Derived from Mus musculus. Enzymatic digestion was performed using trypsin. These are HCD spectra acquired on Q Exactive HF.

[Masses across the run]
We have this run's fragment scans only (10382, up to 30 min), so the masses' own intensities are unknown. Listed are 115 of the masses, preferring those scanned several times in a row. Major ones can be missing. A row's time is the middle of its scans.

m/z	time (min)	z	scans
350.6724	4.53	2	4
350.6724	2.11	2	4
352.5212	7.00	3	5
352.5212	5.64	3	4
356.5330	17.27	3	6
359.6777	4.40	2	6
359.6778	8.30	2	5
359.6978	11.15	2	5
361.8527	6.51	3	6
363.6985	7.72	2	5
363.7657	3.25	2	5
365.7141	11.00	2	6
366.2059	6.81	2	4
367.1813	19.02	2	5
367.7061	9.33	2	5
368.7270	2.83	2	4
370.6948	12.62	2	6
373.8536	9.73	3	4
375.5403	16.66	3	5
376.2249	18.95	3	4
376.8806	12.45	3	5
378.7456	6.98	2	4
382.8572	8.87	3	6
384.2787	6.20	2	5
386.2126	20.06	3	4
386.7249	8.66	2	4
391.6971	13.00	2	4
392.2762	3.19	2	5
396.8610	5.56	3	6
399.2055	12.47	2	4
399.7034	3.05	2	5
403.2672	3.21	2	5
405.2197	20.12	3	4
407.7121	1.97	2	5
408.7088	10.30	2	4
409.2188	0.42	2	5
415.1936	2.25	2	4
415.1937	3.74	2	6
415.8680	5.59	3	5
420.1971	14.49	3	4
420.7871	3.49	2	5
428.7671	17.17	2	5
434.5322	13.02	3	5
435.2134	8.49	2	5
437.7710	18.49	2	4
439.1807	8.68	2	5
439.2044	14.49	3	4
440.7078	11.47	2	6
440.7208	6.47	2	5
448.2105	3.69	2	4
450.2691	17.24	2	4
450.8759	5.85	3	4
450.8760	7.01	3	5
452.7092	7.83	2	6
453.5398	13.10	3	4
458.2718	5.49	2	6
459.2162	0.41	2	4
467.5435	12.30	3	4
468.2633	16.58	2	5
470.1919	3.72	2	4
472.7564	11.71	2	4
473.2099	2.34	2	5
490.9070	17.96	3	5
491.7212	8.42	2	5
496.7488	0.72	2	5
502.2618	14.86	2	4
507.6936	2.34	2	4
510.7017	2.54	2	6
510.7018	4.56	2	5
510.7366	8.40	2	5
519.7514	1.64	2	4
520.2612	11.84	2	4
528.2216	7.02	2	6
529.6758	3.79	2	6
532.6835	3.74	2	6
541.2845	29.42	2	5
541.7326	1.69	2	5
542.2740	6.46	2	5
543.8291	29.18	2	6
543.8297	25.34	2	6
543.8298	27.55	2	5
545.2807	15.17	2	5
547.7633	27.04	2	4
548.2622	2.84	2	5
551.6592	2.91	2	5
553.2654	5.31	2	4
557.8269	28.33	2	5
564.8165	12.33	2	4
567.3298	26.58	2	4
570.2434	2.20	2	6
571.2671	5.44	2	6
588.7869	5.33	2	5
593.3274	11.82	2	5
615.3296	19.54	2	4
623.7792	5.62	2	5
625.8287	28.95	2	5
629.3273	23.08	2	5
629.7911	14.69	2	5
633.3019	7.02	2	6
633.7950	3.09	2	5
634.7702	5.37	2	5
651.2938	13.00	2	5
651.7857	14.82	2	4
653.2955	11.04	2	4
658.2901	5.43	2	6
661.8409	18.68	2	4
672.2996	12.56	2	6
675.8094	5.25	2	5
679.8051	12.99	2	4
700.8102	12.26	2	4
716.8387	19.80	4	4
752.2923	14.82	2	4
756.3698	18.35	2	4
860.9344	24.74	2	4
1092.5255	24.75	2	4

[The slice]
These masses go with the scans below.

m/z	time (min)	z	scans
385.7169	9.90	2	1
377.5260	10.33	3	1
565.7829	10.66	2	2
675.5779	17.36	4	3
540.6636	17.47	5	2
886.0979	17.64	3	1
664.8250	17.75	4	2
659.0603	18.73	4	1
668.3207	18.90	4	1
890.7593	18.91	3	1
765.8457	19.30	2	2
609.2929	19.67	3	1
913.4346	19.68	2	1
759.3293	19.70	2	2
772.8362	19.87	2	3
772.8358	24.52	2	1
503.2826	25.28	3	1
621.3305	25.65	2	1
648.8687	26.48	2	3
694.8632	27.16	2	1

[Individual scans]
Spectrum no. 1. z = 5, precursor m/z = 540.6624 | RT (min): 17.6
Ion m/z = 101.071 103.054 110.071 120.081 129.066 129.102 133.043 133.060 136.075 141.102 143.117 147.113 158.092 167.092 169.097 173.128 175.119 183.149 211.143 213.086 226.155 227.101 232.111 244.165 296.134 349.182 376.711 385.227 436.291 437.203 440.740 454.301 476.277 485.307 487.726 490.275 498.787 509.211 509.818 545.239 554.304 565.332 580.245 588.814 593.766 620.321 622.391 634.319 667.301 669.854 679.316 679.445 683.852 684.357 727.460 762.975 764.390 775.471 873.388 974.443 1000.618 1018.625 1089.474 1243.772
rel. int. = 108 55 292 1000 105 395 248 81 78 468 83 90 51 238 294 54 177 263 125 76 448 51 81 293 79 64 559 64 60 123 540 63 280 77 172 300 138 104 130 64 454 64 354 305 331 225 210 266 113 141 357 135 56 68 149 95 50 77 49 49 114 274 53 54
Proposed sequence: RGGRPLDQVQC(cam)VFPDTH(cam)VAC(cam)SSR (high)
Peaks accounted for: 175.119 y1 +R; 349.182 y3 +SS; 509.211 y4 +C(cam); 580.245 y5 +A; 679.316 y6 +V; 437.203 y7++ +H(cam); 974.443 y8 +T; 487.726 y8++; 1089.474 y9 +D; 545.239 y9++; 593.766 y10++ +P; 667.301 y11++ +F; 376.711 b7++; 440.740 b8++ +Q; 490.275 b9++ +V; 554.304 b10++ +Q; 634.319 b11++ +C(cam); 683.852 b12++ +V; 158.092 y1-NH3; 183.149 PL-CO internal; 211.143 PL internal; 213.086 PD internal; 296.134 TH(cam) internal; 101.071 Imm-Q; 110.071 Imm-H; 120.081 Imm-F; 133.043 Imm-C(cam); 684.357 b12++ isotope

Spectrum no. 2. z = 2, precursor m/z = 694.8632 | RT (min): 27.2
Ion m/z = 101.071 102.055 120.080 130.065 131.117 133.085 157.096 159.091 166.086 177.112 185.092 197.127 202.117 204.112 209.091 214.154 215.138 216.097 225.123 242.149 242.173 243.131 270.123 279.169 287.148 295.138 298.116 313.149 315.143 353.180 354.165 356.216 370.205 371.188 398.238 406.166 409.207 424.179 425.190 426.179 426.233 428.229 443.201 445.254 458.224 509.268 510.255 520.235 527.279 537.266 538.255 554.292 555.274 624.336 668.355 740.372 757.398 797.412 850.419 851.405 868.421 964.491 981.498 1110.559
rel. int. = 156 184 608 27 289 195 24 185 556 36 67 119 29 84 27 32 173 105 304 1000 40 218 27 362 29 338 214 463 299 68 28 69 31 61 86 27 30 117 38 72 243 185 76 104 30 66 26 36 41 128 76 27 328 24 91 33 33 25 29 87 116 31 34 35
Proposed sequence: LQWQPSQLELF (very high)
Peaks accounted for: 166.086 y1 +F; 279.169 y2 +L; 242.149 b2 +LQ; 428.229 b3 +W; 740.372 b6 +QPS; 868.421 b7 +Q; 981.498 b8 +L; 1110.559 b9 +E; 225.123 b2-NH3; 850.419 b7-H2O; 851.405 b7-NH3; 964.491 b8-NH3; 214.154 a2; 157.096 PS-CO internal; 185.092 PS internal; 215.138 LE-CO internal; 216.097 SQ internal; 243.131 LE internal; 287.148 QW-CO internal; 295.138 QPS-H2O internal; 313.149 QPS internal; 315.143 QW internal; 353.180 QLE-H2O internal; 356.216 LEL internal; 371.188 QLE internal; 426.233 PSQL internal; 443.201 QWQ internal; 458.224 SQLE internal; 555.274 PSQLE internal; 668.355 PSQLEL internal; 101.071 Imm-Q; 102.055 Imm-E; 120.080 Imm-F; 159.091 Imm-W

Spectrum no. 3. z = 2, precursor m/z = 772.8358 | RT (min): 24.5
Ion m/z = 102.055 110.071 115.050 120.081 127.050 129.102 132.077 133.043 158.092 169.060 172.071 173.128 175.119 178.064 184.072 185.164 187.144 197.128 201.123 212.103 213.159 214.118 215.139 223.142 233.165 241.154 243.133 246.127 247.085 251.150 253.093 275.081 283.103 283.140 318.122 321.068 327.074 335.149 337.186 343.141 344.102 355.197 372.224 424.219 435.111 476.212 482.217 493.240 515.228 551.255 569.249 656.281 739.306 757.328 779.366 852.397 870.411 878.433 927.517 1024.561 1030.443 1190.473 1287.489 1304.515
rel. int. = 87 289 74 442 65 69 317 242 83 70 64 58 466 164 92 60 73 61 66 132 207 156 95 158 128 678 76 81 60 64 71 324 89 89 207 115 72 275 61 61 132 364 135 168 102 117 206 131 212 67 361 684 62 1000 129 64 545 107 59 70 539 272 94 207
Proposed sequence: (fo)-LVNC(cam)C(cam)LTSSFC(cam)R (high)
Peaks accounted for: 175.119 y1 +R; 335.149 y2 +C(cam); 482.217 y3 +F; 569.249 y4 +S; 656.281 y5 +S; 757.328 y6 +T; 870.411 y7 +L; 1030.443 y8 +C(cam); 1190.473 y9 +C(cam); 1304.515 y10 +N; 241.154 b2 +(fo)-LV; 355.197 b3 +N; 515.228 b4 +C(cam); 158.092 y1-NH3; 318.122 y2-NH3; 852.397 y7-H2O; 1287.489 y10-NH3; 223.142 b2-H2O; 337.186 b3-H2O; 213.159 a2; 187.144 LT-CO internal; 197.128 LT-H2O internal; 214.118 VN internal; 215.139 LT internal; 247.085 NC(cam)-CO internal; 275.081 NC(cam) internal; 321.068 C(cam)C(cam) internal; 435.111 NC(cam)C(cam) internal; 120.081 Imm-F; 133.043 Imm-C(cam)

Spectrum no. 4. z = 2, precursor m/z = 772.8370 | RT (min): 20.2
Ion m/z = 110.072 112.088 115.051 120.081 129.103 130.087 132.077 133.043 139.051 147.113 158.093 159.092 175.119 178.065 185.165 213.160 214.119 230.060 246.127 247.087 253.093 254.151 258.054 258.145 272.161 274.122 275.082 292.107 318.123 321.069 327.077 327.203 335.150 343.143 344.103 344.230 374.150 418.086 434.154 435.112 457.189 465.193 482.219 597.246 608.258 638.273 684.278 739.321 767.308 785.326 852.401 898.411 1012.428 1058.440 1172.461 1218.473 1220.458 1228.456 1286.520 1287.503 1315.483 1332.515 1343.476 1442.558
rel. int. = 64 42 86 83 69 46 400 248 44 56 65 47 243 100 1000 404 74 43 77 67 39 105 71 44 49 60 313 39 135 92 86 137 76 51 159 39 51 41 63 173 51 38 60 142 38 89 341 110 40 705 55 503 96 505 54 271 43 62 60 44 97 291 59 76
The same precursor as scan 3, but 4 min earlier. A modification may sit on another residue here, which would move the fragments between the two sites. The peaks in common include that scan's y1, y2 and y3.
Proposed sequence: LVNC(cam)C(cam)LTSS(fo)FC(cam)R (high)
Peaks accounted for: 175.119 y1 +R; 335.150 y2 +C(cam); 482.219 y3 +F; 597.246 y4 +S(fo); 684.278 y5 +S; 785.326 y6 +T; 898.411 y7 +L; 1058.440 y8 +C(cam); 1218.473 y9 +C(cam); 1332.515 y10 +N; 213.160 b2 +LV; 327.203 b3 +N; 158.093 y1-NH3; 318.123 y2-NH3; 465.193 y3-NH3; 1315.483 y10-NH3; 185.165 a2; 214.119 VN internal; 246.127 C(cam)L-CO internal; 247.087 NC(cam)-CO internal; 274.122 C(cam)L internal; 275.082 NC(cam) internal; 321.069 C(cam)C(cam) internal; 374.150 VNC(cam) internal; 434.154 C(cam)C(cam)L internal; 435.112 NC(cam)C(cam) internal; 112.088 Imm-R-NH3; 120.081 Imm-F; 133.043 Imm-C(cam)

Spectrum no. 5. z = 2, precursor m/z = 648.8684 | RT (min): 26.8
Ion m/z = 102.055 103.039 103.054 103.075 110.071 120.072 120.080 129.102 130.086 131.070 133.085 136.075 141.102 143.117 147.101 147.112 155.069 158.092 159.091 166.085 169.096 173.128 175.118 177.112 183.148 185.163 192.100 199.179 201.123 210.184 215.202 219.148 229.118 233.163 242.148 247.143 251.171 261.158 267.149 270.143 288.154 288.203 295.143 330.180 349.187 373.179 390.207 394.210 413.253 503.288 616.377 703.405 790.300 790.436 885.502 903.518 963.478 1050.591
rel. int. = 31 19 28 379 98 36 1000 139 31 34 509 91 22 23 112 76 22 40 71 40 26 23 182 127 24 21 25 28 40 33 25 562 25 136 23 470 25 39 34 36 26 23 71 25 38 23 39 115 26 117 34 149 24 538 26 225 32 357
Proposed sequence: VFFLSSLLQSR (very high)
Peaks accounted for: 175.118 y1 +R; 390.207 y3 +QS; 503.288 y4 +L; 616.377 y5 +L; 703.405 y6 +S; 790.436 y7 +S; 903.518 y8 +L; 1050.591 y9 +F; 247.143 b2 +VF; 394.210 b3 +F; 158.092 y1-NH3; 373.179 y3-NH3; 885.502 y8-H2O; 219.148 a2; 173.128 LS-CO internal; 201.123 LS internal; 233.163 FL-CO internal; 242.148 LQ internal; 261.158 FL internal; 267.149 FF-CO internal; 270.143 LSS-H2O internal; 288.154 LSS internal; 295.143 FF internal; 120.080 Imm-F

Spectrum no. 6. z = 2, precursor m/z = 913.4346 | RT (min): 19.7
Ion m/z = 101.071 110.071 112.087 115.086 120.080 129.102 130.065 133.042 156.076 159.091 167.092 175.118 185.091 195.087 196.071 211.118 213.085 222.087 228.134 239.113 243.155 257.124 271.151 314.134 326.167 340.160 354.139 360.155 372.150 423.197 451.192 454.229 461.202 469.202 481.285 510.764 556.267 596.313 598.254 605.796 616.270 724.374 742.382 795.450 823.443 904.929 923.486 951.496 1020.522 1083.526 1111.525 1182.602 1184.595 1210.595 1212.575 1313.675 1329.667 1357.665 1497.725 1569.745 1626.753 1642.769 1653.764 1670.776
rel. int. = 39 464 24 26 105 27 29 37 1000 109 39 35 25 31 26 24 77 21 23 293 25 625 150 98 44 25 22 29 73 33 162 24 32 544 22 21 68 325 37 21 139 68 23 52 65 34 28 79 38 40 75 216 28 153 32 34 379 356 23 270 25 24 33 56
Proposed sequence: GGRPLDQVQC(cam)VFPDTH (very high)
Peaks accounted for: 156.076 y1 +H; 257.124 y2 +T; 372.150 y3 +D; 469.202 y4 +P; 616.270 y5 +F; 271.151 b3 +GGR; 481.285 b5 +PL; 596.313 b6 +D; 724.374 b7 +Q; 823.443 b8 +V; 951.496 b9 +Q; 1111.525 b10 +C(cam); 556.267 b10++; 1210.595 b11 +V; 605.796 b11++; 1357.665 b12 +F; 1569.745 b14 +PD; 1670.776 b15 +T; 239.113 y2-H2O; 354.139 y3-H2O; 451.192 y4-H2O; 598.254 y5-H2O; 1653.764 b15-NH3; 243.155 a3; 795.450 a8; 1083.526 a10; 1182.602 a11; 1329.667 a12; 185.091 PD-CO internal; 213.085 PD internal; 228.134 QV internal; 314.134 PDT internal; 326.167 PLD internal; 360.155 FPD internal; 454.229 PLDQ internal; 461.202 FPDT internal; 101.071 Imm-Q; 110.071 Imm-H; 112.087 Imm-R-NH3; 120.080 Imm-F; 133.042 Imm-C(cam)

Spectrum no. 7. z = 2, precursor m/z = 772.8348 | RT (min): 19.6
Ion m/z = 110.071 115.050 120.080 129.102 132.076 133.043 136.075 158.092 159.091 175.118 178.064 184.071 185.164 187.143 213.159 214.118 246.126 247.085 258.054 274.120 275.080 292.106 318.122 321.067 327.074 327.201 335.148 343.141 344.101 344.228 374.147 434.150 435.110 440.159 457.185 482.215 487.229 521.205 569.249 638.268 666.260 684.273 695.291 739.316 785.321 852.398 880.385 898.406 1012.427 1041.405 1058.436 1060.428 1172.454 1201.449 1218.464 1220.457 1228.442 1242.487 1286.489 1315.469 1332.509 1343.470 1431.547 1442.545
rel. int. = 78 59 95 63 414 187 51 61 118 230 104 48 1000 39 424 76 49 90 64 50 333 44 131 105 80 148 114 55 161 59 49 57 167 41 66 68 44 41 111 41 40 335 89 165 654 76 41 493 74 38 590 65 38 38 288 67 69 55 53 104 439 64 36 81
Same precursor as scan 3, but 5 min earlier. A modification may sit on another residue here, which would move the fragments between the two sites. The peaks in common include that scan's y1, y2, y3 and y4.
Proposed sequence: LVNC(cam)C(cam)LTS(fo)SFC(cam)R (high)
Peaks accounted for: 175.118 y1 +R; 335.148 y2 +C(cam); 482.215 y3 +F; 569.249 y4 +S; 684.273 y5 +S(fo); 785.321 y6 +T; 898.406 y7 +L; 1058.436 y8 +C(cam); 1218.464 y9 +C(cam); 1332.509 y10 +N; 213.159 b2 +LV; 327.201 b3 +N; 487.229 b4 +C(cam); 158.092 y1-NH3; 318.122 y2-NH3; 666.260 y5-H2O; 1041.405 y8-NH3; 521.205 y8-NH3++; 1315.469 y10-NH3; 185.164 a2; 214.118 VN internal; 246.126 C(cam)L-CO internal; 247.085 NC(cam)-CO internal; 274.120 C(cam)L internal; 275.080 NC(cam) internal; 321.067 C(cam)C(cam) internal; 374.147 VNC(cam) internal; 434.150 C(cam)C(cam)L internal; 435.110 NC(cam)C(cam) internal; 120.080 Imm-F; 133.043 Imm-C(cam)

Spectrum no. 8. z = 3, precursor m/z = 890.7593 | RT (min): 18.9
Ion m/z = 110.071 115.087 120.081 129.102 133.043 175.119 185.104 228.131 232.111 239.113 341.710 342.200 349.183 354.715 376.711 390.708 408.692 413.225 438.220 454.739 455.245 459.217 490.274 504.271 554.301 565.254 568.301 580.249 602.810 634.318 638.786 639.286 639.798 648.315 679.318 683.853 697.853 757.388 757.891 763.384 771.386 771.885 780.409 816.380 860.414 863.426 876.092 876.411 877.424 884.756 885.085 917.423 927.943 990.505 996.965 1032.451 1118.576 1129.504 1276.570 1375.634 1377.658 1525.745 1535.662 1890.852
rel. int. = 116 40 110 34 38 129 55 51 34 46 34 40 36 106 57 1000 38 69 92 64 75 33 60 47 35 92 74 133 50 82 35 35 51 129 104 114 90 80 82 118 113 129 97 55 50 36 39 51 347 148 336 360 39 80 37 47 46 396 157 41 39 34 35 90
Relative to scan 1, the neutral mass is about 29.02 Da lighter. Shared peaks include scan 1's y1, y3, y5 and y6.
Proposed sequence: (fo)-RGGRPLDQVQC(cam)VFPDTHVAC(cam)SSR (high)
Peaks accounted for: 175.119 y1 +R; 349.183 y3 +SS; 580.249 y5 +AC(cam); 679.318 y6 +V; 816.380 y7 +H; 408.692 y7++; 917.423 y8 +T; 459.217 y8++; 1032.451 y9 +D; 1129.504 y10 +P; 565.254 y10++; 1276.570 y11 +F; 638.786 y11++; 1375.634 y12 +V; 1535.662 y13 +C(cam); 1890.852 y16 +QVQ; 185.104 b1 +(fo)-R; 455.245 b4 +GGR; 780.409 b7 +PLD; 390.708 b7++; 454.739 b8++ +Q; 504.271 b9++ +V; 568.301 b10++ +Q; 648.315 b11++ +C(cam); 697.853 b12++ +V; 771.386 b13++ +F; 877.424 b15++ +PD; 927.943 b16++ +T; 438.220 b4-NH3; 763.384 b7-NH3; 990.505 b9-NH3; 1118.576 b10-NH3; 639.798 b11-NH3++; 1377.658 b12-NH3; 884.756 precursor-H2O+++; 885.085 precursor-NH3+++; 239.113 TH internal; 110.071 Imm-H; 120.081 Imm-F; 133.043 Imm-C(cam); 639.286 y11++ isotope; 771.885 b13++ isotope

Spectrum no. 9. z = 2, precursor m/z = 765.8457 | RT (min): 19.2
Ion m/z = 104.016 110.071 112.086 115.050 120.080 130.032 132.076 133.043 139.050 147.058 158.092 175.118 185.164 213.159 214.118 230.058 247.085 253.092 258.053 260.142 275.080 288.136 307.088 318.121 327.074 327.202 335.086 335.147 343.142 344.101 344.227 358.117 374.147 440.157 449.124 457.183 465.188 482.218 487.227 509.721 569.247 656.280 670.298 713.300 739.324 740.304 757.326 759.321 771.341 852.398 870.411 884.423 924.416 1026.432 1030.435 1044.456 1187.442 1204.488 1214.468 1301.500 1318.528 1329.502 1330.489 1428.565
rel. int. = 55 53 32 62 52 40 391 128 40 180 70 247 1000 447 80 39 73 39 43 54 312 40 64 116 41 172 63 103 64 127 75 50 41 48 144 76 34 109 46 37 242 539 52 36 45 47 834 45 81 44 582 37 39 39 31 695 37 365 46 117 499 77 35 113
Relative to scan 7, the neutral mass is about 13.98 Da lighter. Recurring here: scan 7's b2, b3, b4, y1, y2, y3 and y4. Moved by the same mass: that scan's y8 to 1044.456, y9 to 1204.488, y10 to 1318.528.
Proposed sequence: LVNC(cam)C(pam)LTSSFC(cam)R (high)
Peaks accounted for: 175.118 y1 +R; 335.147 y2 +C(cam); 482.218 y3 +F; 569.247 y4 +S; 656.280 y5 +S; 757.326 y6 +T; 870.411 y7 +L; 1044.456 y8 +C(pam); 1204.488 y9 +C(cam); 1318.528 y10 +N; 213.159 b2 +LV; 327.202 b3 +N; 487.227 b4 +C(cam); 158.092 y1-NH3; 318.121 y2-NH3; 465.188 y3-NH3; 740.304 y6-NH3; 852.398 y7-H2O; 1301.500 y10-NH3; 185.164 a2; 214.118 VN internal; 247.085 NC(cam)-CO internal; 260.142 C(pam)L-CO internal; 275.080 NC(cam) internal; 288.136 C(pam)L internal; 374.147 VNC(cam) internal; 449.124 NC(cam)C(pam) internal; 112.086 Imm-R-NH3; 120.080 Imm-F; 133.043 Imm-C(cam)

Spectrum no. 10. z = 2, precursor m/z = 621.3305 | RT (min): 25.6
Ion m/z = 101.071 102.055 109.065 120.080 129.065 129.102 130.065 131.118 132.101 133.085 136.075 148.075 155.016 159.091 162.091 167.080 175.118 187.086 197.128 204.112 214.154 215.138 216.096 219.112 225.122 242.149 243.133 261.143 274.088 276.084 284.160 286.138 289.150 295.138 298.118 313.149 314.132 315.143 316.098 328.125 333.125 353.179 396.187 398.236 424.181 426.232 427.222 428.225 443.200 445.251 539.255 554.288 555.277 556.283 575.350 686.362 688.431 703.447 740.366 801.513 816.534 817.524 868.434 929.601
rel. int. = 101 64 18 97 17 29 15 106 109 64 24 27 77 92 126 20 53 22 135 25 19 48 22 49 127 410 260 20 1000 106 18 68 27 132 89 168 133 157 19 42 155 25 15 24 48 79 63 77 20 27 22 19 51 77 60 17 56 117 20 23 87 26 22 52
Against scan 2, this peptide measures about 147.07 Da lighter. Shared peaks include that scan's b2, b3, b6 and b7. Moved by the same mass: scan 2's y2 to 132.101 (y1 here).
Proposed sequence: LQWQPSQLEL (very high)
Peaks accounted for: 132.101 y1 +L; 261.143 y2 +E; 686.362 y6; 242.149 b2 +LQ; 428.225 b3 +W; 556.283 b4 +Q; 740.366 b6 +PS; 868.434 b7 +Q; 243.133 y2-H2O; 225.122 b2-NH3; 539.255 b4-NH3; 214.154 a2; 295.138 QPS-H2O internal; 313.149 QPS internal; 426.232 PSQL internal; 443.200 QWQ internal; 555.277 PSQLE internal; 101.071 Imm-Q; 102.055 Imm-E; 159.091 Imm-W

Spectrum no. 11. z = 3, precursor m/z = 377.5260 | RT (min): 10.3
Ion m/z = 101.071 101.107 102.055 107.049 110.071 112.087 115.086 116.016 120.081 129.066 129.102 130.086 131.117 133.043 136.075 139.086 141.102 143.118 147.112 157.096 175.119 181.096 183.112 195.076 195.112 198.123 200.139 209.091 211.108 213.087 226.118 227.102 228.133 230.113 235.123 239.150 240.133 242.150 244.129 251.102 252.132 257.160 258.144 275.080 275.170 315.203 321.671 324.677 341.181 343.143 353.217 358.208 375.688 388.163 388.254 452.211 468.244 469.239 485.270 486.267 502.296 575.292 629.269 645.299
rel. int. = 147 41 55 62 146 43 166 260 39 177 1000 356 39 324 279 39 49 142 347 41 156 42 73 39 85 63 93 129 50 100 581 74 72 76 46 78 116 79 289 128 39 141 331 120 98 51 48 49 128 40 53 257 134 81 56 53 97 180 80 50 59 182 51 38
Proposed sequence: KDPQC(cam)NLQK (very high)
Peaks accounted for: 147.112 y1 +K; 275.170 y2 +Q; 388.254 y3 +L; 502.296 y4 +N; 244.129 b2 +KD; 341.181 b3 +P; 469.239 b4 +Q; 235.123 b4++; 629.269 b5 +C(cam); 129.102 y1-H2O; 130.086 y1-NH3; 257.160 y2-H2O; 258.144 y2-NH3; 485.270 y4-NH3; 645.299 y5-NH3; 226.118 b2-H2O; 227.102 b2-NH3; 452.211 b4-NH3; 101.107 a1; 388.163 C(cam)NL internal; 101.071 Imm-Q; 133.043 Imm-C(cam)

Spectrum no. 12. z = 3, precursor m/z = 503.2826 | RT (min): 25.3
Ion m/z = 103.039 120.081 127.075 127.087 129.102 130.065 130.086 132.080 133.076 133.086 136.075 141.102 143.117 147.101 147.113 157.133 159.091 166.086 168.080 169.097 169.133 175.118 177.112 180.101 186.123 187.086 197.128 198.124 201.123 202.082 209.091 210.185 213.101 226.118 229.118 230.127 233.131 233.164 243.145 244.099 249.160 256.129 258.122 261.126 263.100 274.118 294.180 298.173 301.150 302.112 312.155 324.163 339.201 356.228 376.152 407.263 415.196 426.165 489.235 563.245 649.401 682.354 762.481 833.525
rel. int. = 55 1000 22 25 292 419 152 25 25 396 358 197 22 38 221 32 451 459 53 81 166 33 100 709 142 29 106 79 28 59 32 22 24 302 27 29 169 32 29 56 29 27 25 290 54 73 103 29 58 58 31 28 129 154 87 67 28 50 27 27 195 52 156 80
Proposed sequence: IM(ox)LDWALGK(cam)LFK (moderate)
Peaks accounted for: 147.113 y1 +K; 294.180 y2 +F; 407.263 y3 +L; 649.401 y5 +GK(cam); 762.481 y6 +L; 833.525 y7 +A; 261.126 b2 +IM(ox); 489.235 b4 +LD; 129.102 y1-H2O; 130.086 y1-NH3; 197.128 b2-CH4SO; 682.354 b6-CH4SO; 233.131 a2; 356.228 LGK(cam) internal; 376.152 M(ox)LD internal; 415.196 LDW internal; 120.081 Imm-F; 159.091 Imm-W

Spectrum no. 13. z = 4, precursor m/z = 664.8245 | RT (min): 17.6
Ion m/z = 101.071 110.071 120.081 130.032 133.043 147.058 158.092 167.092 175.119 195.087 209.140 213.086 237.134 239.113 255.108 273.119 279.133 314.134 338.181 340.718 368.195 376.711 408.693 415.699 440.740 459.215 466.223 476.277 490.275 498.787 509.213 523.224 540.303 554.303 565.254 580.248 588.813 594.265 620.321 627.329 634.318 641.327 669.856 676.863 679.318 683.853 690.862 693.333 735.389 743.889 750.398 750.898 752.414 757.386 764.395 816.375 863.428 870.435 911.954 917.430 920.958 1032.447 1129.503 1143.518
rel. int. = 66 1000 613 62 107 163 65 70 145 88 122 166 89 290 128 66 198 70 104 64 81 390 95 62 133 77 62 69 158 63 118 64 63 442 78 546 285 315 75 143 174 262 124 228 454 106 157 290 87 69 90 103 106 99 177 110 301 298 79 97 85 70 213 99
Relative to scan 1, the neutral mass is about 43.01 Da lighter. Shared peaks include scan 1's b7++, b8++, b9++, b10++, y1, y4, y5 and y6.
Proposed sequence: RGGRPLDQVQC(pam)VFPDTHVAC(cam)SSR (high)
Peaks accounted for: 175.119 y1 +R; 509.213 y4 +C(cam)SS; 255.108 y4++; 580.248 y5 +A; 679.318 y6 +V; 816.375 y7 +H; 408.693 y7++; 917.430 y8 +T; 459.215 y8++; 1032.447 y9 +D; 1129.503 y10 +P; 565.254 y10++; 752.414 b7; 376.711 b7++; 440.740 b8++ +Q; 490.275 b9++ +V; 554.303 b10++ +Q; 641.327 b11++ +C(pam); 690.862 b12++ +V; 764.395 b13++ +F; 870.435 b15++ +PD; 920.958 b16++ +T; 158.092 y1-NH3; 735.389 b7-NH3; 368.195 b7-NH3++; 911.954 b16-H2O++; 209.140 HV-CO internal; 213.086 PD internal; 237.134 HV internal; 239.113 TH internal; 314.134 PDT internal; 338.181 THV internal; 101.071 Imm-Q; 110.071 Imm-H; 120.081 Imm-F; 133.043 Imm-C(cam)

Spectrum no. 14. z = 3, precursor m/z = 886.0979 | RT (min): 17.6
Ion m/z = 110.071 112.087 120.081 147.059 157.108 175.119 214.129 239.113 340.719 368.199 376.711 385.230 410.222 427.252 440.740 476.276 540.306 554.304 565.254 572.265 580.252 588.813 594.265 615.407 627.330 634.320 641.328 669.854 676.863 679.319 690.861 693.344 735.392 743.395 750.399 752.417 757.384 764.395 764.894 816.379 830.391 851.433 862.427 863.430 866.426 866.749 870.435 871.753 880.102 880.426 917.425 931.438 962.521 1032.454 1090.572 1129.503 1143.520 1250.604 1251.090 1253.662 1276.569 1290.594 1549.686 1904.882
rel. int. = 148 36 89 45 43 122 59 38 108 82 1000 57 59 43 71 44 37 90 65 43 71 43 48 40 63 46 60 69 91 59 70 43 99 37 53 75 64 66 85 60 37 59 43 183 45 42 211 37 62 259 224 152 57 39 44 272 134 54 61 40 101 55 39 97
The same neutral mass as scan 13, at another charge and at about the same time. The peaks in common include that scan's y1, y5, y6, y7, y8, y9, y10 and y10++.
Proposed sequence: RGGRPLDQVQC(pam)VFPDTHVAC(cam)SSR (high)
Peaks accounted for: 175.119 y1 +R; 580.252 y5; 679.319 y6 +V; 816.379 y7 +H; 917.425 y8 +T; 1032.454 y9 +D; 1129.503 y10 +P; 565.254 y10++; 1276.569 y11 +F; 1549.686 y13 +C(pam)V; 1904.882 y16 +QVQ; 1250.604 y22++; 214.129 b2 +RG; 427.252 b4 +GR; 752.417 b7 +PLD; 376.711 b7++; 440.740 b8++ +Q; 554.304 b10++ +VQ; 641.328 b11++ +C(pam); 690.861 b12++ +V; 764.395 b13++ +F; 870.435 b15++ +PD; 157.108 y1-H2O; 410.222 b4-NH3; 735.392 b7-NH3; 368.199 b7-NH3++; 962.521 b9-NH3; 1090.572 b10-NH3; 880.102 precursor-H2O+++; 880.426 precursor-NH3+++; 239.113 TH internal; 110.071 Imm-H; 112.087 Imm-R-NH3; 120.081 Imm-F; 764.894 b13++ isotope

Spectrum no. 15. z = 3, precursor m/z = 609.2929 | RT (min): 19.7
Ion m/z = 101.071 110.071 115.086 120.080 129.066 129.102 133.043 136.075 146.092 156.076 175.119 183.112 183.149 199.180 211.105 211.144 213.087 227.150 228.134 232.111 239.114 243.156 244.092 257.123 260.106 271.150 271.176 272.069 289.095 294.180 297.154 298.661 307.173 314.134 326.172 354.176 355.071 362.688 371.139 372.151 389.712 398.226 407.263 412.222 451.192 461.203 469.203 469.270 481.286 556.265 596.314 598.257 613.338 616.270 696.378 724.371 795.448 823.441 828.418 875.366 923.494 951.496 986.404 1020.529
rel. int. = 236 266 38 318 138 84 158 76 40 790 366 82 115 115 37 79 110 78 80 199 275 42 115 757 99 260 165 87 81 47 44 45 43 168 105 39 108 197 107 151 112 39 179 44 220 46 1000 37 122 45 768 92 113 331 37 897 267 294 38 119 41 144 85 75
Same neutral mass as scan 6, at another charge and at about the same time. Shared peaks include that scan's b8, b9, b10++, y1, y2, y3, y4 and y5.
Proposed sequence: GGRPLDQVQC(cam)VFPDTH (very high)
Peaks accounted for: 156.076 y1 +H; 257.123 y2 +T; 129.066 y2++; 372.151 y3 +D; 469.203 y4 +P; 616.270 y5 +F; 875.366 y7 +C(cam)V; 271.150 b3 +GGR; 481.286 b5 +PL; 596.314 b6 +D; 298.661 b6++; 724.371 b7 +Q; 362.688 b7++; 823.441 b8 +V; 412.222 b8++; 951.496 b9 +Q; 556.265 b10++ +C(cam); 239.114 y2-H2O; 451.192 y4-H2O; 598.257 y5-H2O; 986.404 y8-NH3; 354.176 b7-NH3++; 243.156 a3; 696.378 a7; 795.448 a8; 183.149 PL-CO internal; 211.144 PL internal; 213.087 PD internal; 228.134 QV internal; 232.111 C(cam)V-CO internal; 244.092 DQ internal; 260.106 C(cam)V internal; 289.095 QC(cam) internal; 314.134 PDT internal; 326.172 PLD internal; 461.203 FPDT internal; 101.071 Imm-Q; 110.071 Imm-H; 120.080 Imm-F; 133.043 Imm-C(cam)

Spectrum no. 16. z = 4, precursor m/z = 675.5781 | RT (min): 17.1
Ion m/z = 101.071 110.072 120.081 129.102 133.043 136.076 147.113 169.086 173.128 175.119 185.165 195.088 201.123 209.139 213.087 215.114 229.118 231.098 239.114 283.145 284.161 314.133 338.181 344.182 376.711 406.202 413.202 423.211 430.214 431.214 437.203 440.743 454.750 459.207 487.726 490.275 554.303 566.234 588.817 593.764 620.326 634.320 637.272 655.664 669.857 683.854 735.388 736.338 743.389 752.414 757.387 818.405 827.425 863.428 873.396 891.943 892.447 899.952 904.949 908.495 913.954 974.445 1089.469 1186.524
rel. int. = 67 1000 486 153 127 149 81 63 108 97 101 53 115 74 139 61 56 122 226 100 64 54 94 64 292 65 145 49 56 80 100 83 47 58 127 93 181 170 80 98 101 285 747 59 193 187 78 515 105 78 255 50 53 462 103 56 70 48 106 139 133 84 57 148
Same neutral mass and time as scan 1, whose b10++, b11++, b12++, y7++, y8, y8++, y9 and y10++ recur. So this is probably the same peptide, although on its own this scan gives no match.
Proposed sequence: no reliable match

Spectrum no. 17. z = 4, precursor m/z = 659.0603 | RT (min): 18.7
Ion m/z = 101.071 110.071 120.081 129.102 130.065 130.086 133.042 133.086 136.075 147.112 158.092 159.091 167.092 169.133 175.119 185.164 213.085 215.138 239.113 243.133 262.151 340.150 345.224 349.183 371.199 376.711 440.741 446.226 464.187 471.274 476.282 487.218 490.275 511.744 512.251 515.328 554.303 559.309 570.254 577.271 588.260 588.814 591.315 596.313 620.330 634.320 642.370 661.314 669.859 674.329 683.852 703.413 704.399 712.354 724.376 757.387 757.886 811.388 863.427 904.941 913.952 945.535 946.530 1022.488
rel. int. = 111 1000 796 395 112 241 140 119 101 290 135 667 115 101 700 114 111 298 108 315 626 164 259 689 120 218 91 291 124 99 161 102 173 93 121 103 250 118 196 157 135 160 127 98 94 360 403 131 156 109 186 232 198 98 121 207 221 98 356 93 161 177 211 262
Relative to scan 1, the neutral mass is about 66.06 Da lighter. The peaks in common include scan 1's b7++, b8++, b9++, b10++, b11++, b12++, y1 and y3.
Proposed sequence: RGGRPLDQVQC(cam)VFPDTHVAC(triox)SSR (high)
Peaks accounted for: 175.119 y1 +R; 262.151 y2 +S; 349.183 y3 +S; 376.711 b7++; 440.741 b8++ +Q; 490.275 b9++ +V; 554.303 b10++ +Q; 634.320 b11++ +C(cam); 683.852 b12++ +V; 757.387 b13++ +F; 863.427 b15++ +PD; 913.952 b16++ +T; 158.092 y1-NH3; 904.941 b16-H2O++; 213.085 PD internal; 239.113 TH internal; 101.071 Imm-Q; 110.071 Imm-H; 120.081 Imm-F; 133.042 Imm-C(cam); 757.886 b13++ isotope

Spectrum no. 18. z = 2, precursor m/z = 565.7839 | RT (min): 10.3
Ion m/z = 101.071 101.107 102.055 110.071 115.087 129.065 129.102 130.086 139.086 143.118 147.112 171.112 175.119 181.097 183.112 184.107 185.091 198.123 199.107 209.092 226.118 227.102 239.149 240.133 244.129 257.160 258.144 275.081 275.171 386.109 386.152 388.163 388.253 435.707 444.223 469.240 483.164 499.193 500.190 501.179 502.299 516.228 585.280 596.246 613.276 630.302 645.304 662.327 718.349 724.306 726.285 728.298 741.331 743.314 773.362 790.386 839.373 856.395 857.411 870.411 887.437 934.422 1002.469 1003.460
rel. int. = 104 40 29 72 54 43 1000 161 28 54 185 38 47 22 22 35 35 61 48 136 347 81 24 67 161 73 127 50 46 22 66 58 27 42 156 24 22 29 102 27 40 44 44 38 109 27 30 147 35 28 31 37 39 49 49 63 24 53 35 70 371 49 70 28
The same neutral mass as scan 11, at another charge and at about the same time. Recurring here: scan 11's b2, b4, y1, y2, y3 and y4.
Proposed sequence: KDPQC(cam)NLQK (very high)
Peaks accounted for: 147.112 y1 +K; 275.171 y2 +Q; 388.253 y3 +L; 502.299 y4 +N; 662.327 y5 +C(cam); 790.386 y6 +Q; 887.437 y7 +P; 444.223 y7++; 1002.469 y8 +D; 244.129 b2 +KD; 469.240 b4 +PQ; 743.314 b6 +C(cam)N; 856.395 b7 +L; 129.102 y1-H2O; 130.086 y1-NH3; 257.160 y2-H2O; 258.144 y2-NH3; 645.304 y5-NH3; 773.362 y6-NH3; 870.411 y7-NH3; 435.707 y7-NH3++; 226.118 b2-H2O; 227.102 b2-NH3; 726.285 b6-NH3; 839.373 b7-NH3; 101.107 a1; 275.081 C(cam)N internal; 388.163 C(cam)NL internal; 500.190 PQC(cam)N internal; 613.276 PQC(cam)NL internal; 741.331 PQC(cam)NLQ internal; 101.071 Imm-Q

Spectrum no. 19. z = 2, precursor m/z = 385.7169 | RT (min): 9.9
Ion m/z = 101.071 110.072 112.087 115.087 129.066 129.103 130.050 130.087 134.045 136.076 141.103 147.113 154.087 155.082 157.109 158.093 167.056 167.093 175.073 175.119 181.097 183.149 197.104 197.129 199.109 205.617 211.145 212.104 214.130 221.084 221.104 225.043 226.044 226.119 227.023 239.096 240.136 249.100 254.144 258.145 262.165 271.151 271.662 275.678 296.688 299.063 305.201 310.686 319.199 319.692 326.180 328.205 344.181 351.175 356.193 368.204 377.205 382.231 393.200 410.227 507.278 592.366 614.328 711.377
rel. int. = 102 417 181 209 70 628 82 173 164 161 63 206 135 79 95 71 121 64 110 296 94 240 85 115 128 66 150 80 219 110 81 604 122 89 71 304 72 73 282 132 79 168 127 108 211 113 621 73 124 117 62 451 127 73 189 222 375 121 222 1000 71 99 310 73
Proposed sequence: RGGRPLD (high)
Peaks accounted for: 134.045 y1 +D; 344.181 y3 +PL; 614.328 y6 +GGR; 214.130 b2 +RG; 271.151 b3 +G; 319.199 b6++ +RPL; 197.104 b2-NH3; 410.227 b4-NH3; 205.617 b4-NH3++; 507.278 b5-NH3; 254.144 b5-NH3++; 310.686 b6-NH3++; 377.205 precursor-NH3++; 368.204 GGRP internal; 112.087 Imm-R-NH3

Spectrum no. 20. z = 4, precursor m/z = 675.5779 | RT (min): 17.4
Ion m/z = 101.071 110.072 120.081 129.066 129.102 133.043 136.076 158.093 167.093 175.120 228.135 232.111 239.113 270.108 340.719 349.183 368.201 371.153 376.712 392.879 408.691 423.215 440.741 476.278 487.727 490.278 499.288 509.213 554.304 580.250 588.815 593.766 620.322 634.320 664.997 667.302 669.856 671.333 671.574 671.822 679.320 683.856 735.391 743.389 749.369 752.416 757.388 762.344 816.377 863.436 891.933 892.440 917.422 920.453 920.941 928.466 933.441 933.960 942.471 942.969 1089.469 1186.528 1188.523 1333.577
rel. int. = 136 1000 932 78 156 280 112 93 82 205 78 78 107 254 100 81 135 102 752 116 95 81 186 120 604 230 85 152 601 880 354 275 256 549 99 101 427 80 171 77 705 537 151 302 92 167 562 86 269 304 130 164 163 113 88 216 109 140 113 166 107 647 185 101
The same neutral mass as scan 1, at another charge and at about the same time. A modification may sit on another residue here, which would move the fragments between the two sites. The peaks in common include that scan's y1, y3, y4, y5, y6, y9, y10++ and y11++.
Proposed sequence: RGGRPLDQVQC(cam)VFPD(cam)THVAC(cam)SSR (moderate)
Peaks accounted for: 175.120 y1 +R; 349.183 y3 +SS; 509.213 y4 +C(cam); 580.250 y5 +A; 679.320 y6 +V; 816.377 y7 +H; 408.691 y7++; 917.422 y8 +T; 1089.469 y9 +D(cam); 1186.528 y10 +P; 593.766 y10++; 667.302 y11++ +F; 752.416 b7; 376.712 b7++; 440.741 b8++ +Q; 490.278 b9++ +V; 554.304 b10++ +Q; 634.320 b11++ +C(cam); 423.215 b11+++; 683.856 b12++ +V; 757.388 b13++ +F; 891.933 b15++ +PD(cam); 942.471 b16++ +T; 158.093 y1-NH3; 735.391 b7-NH3; 368.201 b7-NH3++; 228.135 QV internal; 239.113 TH internal; 270.108 PD(cam) internal; 371.153 PD(cam)T internal; 101.071 Imm-Q; 110.072 Imm-H; 120.081 Imm-F; 133.043 Imm-C(cam); 892.440 b15++ isotope; 942.969 b16++ isotope

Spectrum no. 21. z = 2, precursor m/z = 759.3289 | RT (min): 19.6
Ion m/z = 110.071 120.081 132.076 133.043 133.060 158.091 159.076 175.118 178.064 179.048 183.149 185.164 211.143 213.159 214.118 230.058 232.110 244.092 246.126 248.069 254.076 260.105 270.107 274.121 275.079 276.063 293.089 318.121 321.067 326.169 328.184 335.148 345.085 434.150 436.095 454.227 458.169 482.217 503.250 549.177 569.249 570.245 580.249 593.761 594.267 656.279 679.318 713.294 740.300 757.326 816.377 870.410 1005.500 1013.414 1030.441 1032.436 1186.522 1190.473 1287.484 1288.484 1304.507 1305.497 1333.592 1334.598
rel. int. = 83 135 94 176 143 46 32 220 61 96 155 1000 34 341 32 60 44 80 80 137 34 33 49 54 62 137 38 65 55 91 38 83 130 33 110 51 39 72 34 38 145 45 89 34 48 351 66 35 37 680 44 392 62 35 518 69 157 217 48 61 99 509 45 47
Compared with scan 9, this peptide measures about 13.03 Da lighter. The peaks in common include scan 9's b2, y1, y2, y3, y4, y5, y6 and y7. Moved by the same mass: that scan's y10 to 1305.497.
Proposed sequence: LVN(deam)C(cam)C(cam)LTSSFC(cam)R (very high)
Peaks accounted for: 175.118 y1 +R; 335.148 y2 +C(cam); 482.217 y3 +F; 569.249 y4 +S; 656.279 y5 +S; 757.326 y6 +T; 870.410 y7 +L; 1030.441 y8 +C(cam); 1190.473 y9 +C(cam); 1305.497 y10 +N(deam); 213.159 b2 +LV; 328.184 b3 +N(deam); 158.091 y1-NH3; 318.121 y2-NH3; 740.300 y6-NH3; 1013.414 y8-NH3; 1287.484 y10-H2O; 185.164 a2; 246.126 C(cam)L-CO internal; 248.069 N(deam)C(cam)-CO internal; 274.121 C(cam)L internal; 276.063 N(deam)C(cam) internal; 321.067 C(cam)C(cam) internal; 434.150 C(cam)C(cam)L internal; 436.095 N(deam)C(cam)C(cam) internal; 549.177 N(deam)C(cam)C(cam)L internal; 120.081 Imm-F; 133.043 Imm-C(cam); 1288.484 y10-H2O isotope

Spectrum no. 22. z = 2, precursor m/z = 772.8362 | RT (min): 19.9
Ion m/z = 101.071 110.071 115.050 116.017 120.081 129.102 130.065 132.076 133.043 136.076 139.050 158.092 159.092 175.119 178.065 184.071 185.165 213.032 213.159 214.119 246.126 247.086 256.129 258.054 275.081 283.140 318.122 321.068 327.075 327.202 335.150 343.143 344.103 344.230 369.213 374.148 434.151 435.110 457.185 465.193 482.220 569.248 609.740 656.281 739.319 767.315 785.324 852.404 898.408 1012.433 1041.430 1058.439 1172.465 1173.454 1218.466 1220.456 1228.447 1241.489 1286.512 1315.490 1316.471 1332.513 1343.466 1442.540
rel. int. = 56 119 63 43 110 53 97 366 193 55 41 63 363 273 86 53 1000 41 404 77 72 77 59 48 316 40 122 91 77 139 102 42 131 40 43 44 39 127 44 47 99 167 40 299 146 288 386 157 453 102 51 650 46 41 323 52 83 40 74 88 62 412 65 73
Same precursor as scan 3, but 5 min earlier. A modification may sit on another residue here, which would move the fragments between the two sites. The peaks in common include that scan's y1, y2, y3, y4 and y5.
Proposed sequence: LVNC(cam)C(cam)LT(fo)SSFC(cam)R (high)
Peaks accounted for: 175.119 y1 +R; 335.150 y2 +C(cam); 482.220 y3 +F; 569.248 y4 +S; 656.281 y5 +S; 785.324 y6 +T(fo); 898.408 y7 +L; 1058.439 y8 +C(cam); 1218.466 y9 +C(cam); 609.740 y9++; 1332.513 y10 +N; 213.159 b2 +LV; 327.202 b3 +N; 158.092 y1-NH3; 318.122 y2-NH3; 465.193 y3-NH3; 767.315 y6-H2O; 1315.490 y10-NH3; 185.165 a2; 214.119 VN internal; 247.086 NC(cam)-CO internal; 275.081 NC(cam) internal; 321.068 C(cam)C(cam) internal; 374.148 VNC(cam) internal; 434.151 C(cam)C(cam)L internal; 435.110 NC(cam)C(cam) internal; 120.081 Imm-F; 133.043 Imm-C(cam)

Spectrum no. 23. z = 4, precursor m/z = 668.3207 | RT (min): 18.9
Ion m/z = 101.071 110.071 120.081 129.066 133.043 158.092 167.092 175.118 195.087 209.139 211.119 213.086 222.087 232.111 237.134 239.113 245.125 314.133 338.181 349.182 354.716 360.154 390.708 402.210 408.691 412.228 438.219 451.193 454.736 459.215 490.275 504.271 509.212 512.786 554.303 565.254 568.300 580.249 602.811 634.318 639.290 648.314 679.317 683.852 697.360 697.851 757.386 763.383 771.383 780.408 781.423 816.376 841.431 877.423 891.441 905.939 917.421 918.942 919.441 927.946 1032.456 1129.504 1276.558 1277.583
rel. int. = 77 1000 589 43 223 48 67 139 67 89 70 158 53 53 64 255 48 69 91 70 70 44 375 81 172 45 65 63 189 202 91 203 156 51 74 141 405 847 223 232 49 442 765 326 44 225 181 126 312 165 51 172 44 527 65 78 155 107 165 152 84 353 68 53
Same neutral mass as scan 8, in a different charge state and at about the same time. Recurring here: scan 8's y6, y7, y7++, y8, y8++, y9, y10 and y10++.
Proposed sequence: (fo)-RGGRPLDQVQC(cam)VFPDTHVAC(cam)SSR (moderate)
Peaks accounted for: 175.118 y1 +R; 349.182 y3 +SS; 509.212 y4 +C(cam); 580.249 y5 +A; 679.317 y6 +V; 816.376 y7 +H; 408.691 y7++; 917.421 y8 +T; 459.215 y8++; 1032.456 y9 +D; 1129.504 y10 +P; 565.254 y10++; 780.408 b7; 390.708 b7++; 454.736 b8++ +Q; 504.271 b9++ +V; 568.300 b10++ +Q; 648.314 b11++ +C(cam); 697.851 b12++ +V; 771.383 b13++ +F; 877.423 b15++ +PD; 927.946 b16++ +T; 158.092 y1-NH3; 245.125 y2-NH3; 438.219 b4-NH3; 763.383 b7-NH3; 891.441 b8-NH3; 918.942 b16-H2O++; 919.441 b16-NH3++; 209.139 HV-CO internal; 211.119 TH-CO internal; 213.086 PD internal; 237.134 HV internal; 239.113 TH internal; 314.133 PDT internal; 338.181 THV internal; 360.154 FPD internal; 451.193 PDTH internal; 101.071 Imm-Q; 110.071 Imm-H; 120.081 Imm-F; 133.043 Imm-C(cam)

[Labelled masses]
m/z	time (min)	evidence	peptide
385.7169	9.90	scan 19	RGGRPLD
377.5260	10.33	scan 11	KDPQC(cam)NLQK
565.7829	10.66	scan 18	KDPQC(cam)NLQK
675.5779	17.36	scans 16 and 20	RGGRPLDQVQC(cam)VFPD(cam)THVAC(cam)SSR (uncertain)
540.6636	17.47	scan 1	RGGRPLDQVQC(cam)VFPDTH(cam)VAC(cam)SSR
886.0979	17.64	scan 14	RGGRPLDQVQC(pam)VFPDTHVAC(cam)SSR
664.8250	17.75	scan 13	RGGRPLDQVQC(pam)VFPDTHVAC(cam)SSR
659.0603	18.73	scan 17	RGGRPLDQVQC(cam)VFPDTHVAC(triox)SSR
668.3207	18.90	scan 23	(fo)-RGGRPLDQVQC(cam)VFPDTHVAC(cam)SSR (uncertain)
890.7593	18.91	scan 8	(fo)-RGGRPLDQVQC(cam)VFPDTHVAC(cam)SSR
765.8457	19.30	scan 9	LVNC(cam)C(pam)LTSSFC(cam)R
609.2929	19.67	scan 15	GGRPLDQVQC(cam)VFPDTH
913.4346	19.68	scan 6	GGRPLDQVQC(cam)VFPDTH
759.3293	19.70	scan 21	LVN(deam)C(cam)C(cam)LTSSFC(cam)R
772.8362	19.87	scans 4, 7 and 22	LVNC(cam)C(cam)LT(fo)SSFC(cam)R
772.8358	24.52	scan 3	(fo)-LVNC(cam)C(cam)LTSSFC(cam)R
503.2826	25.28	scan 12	IM(ox)LDWALGK(cam)LFK (uncertain)
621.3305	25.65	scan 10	LQWQPSQLEL
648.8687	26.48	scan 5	VFFLSSLLQSR
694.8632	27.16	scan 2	LQWQPSQLELF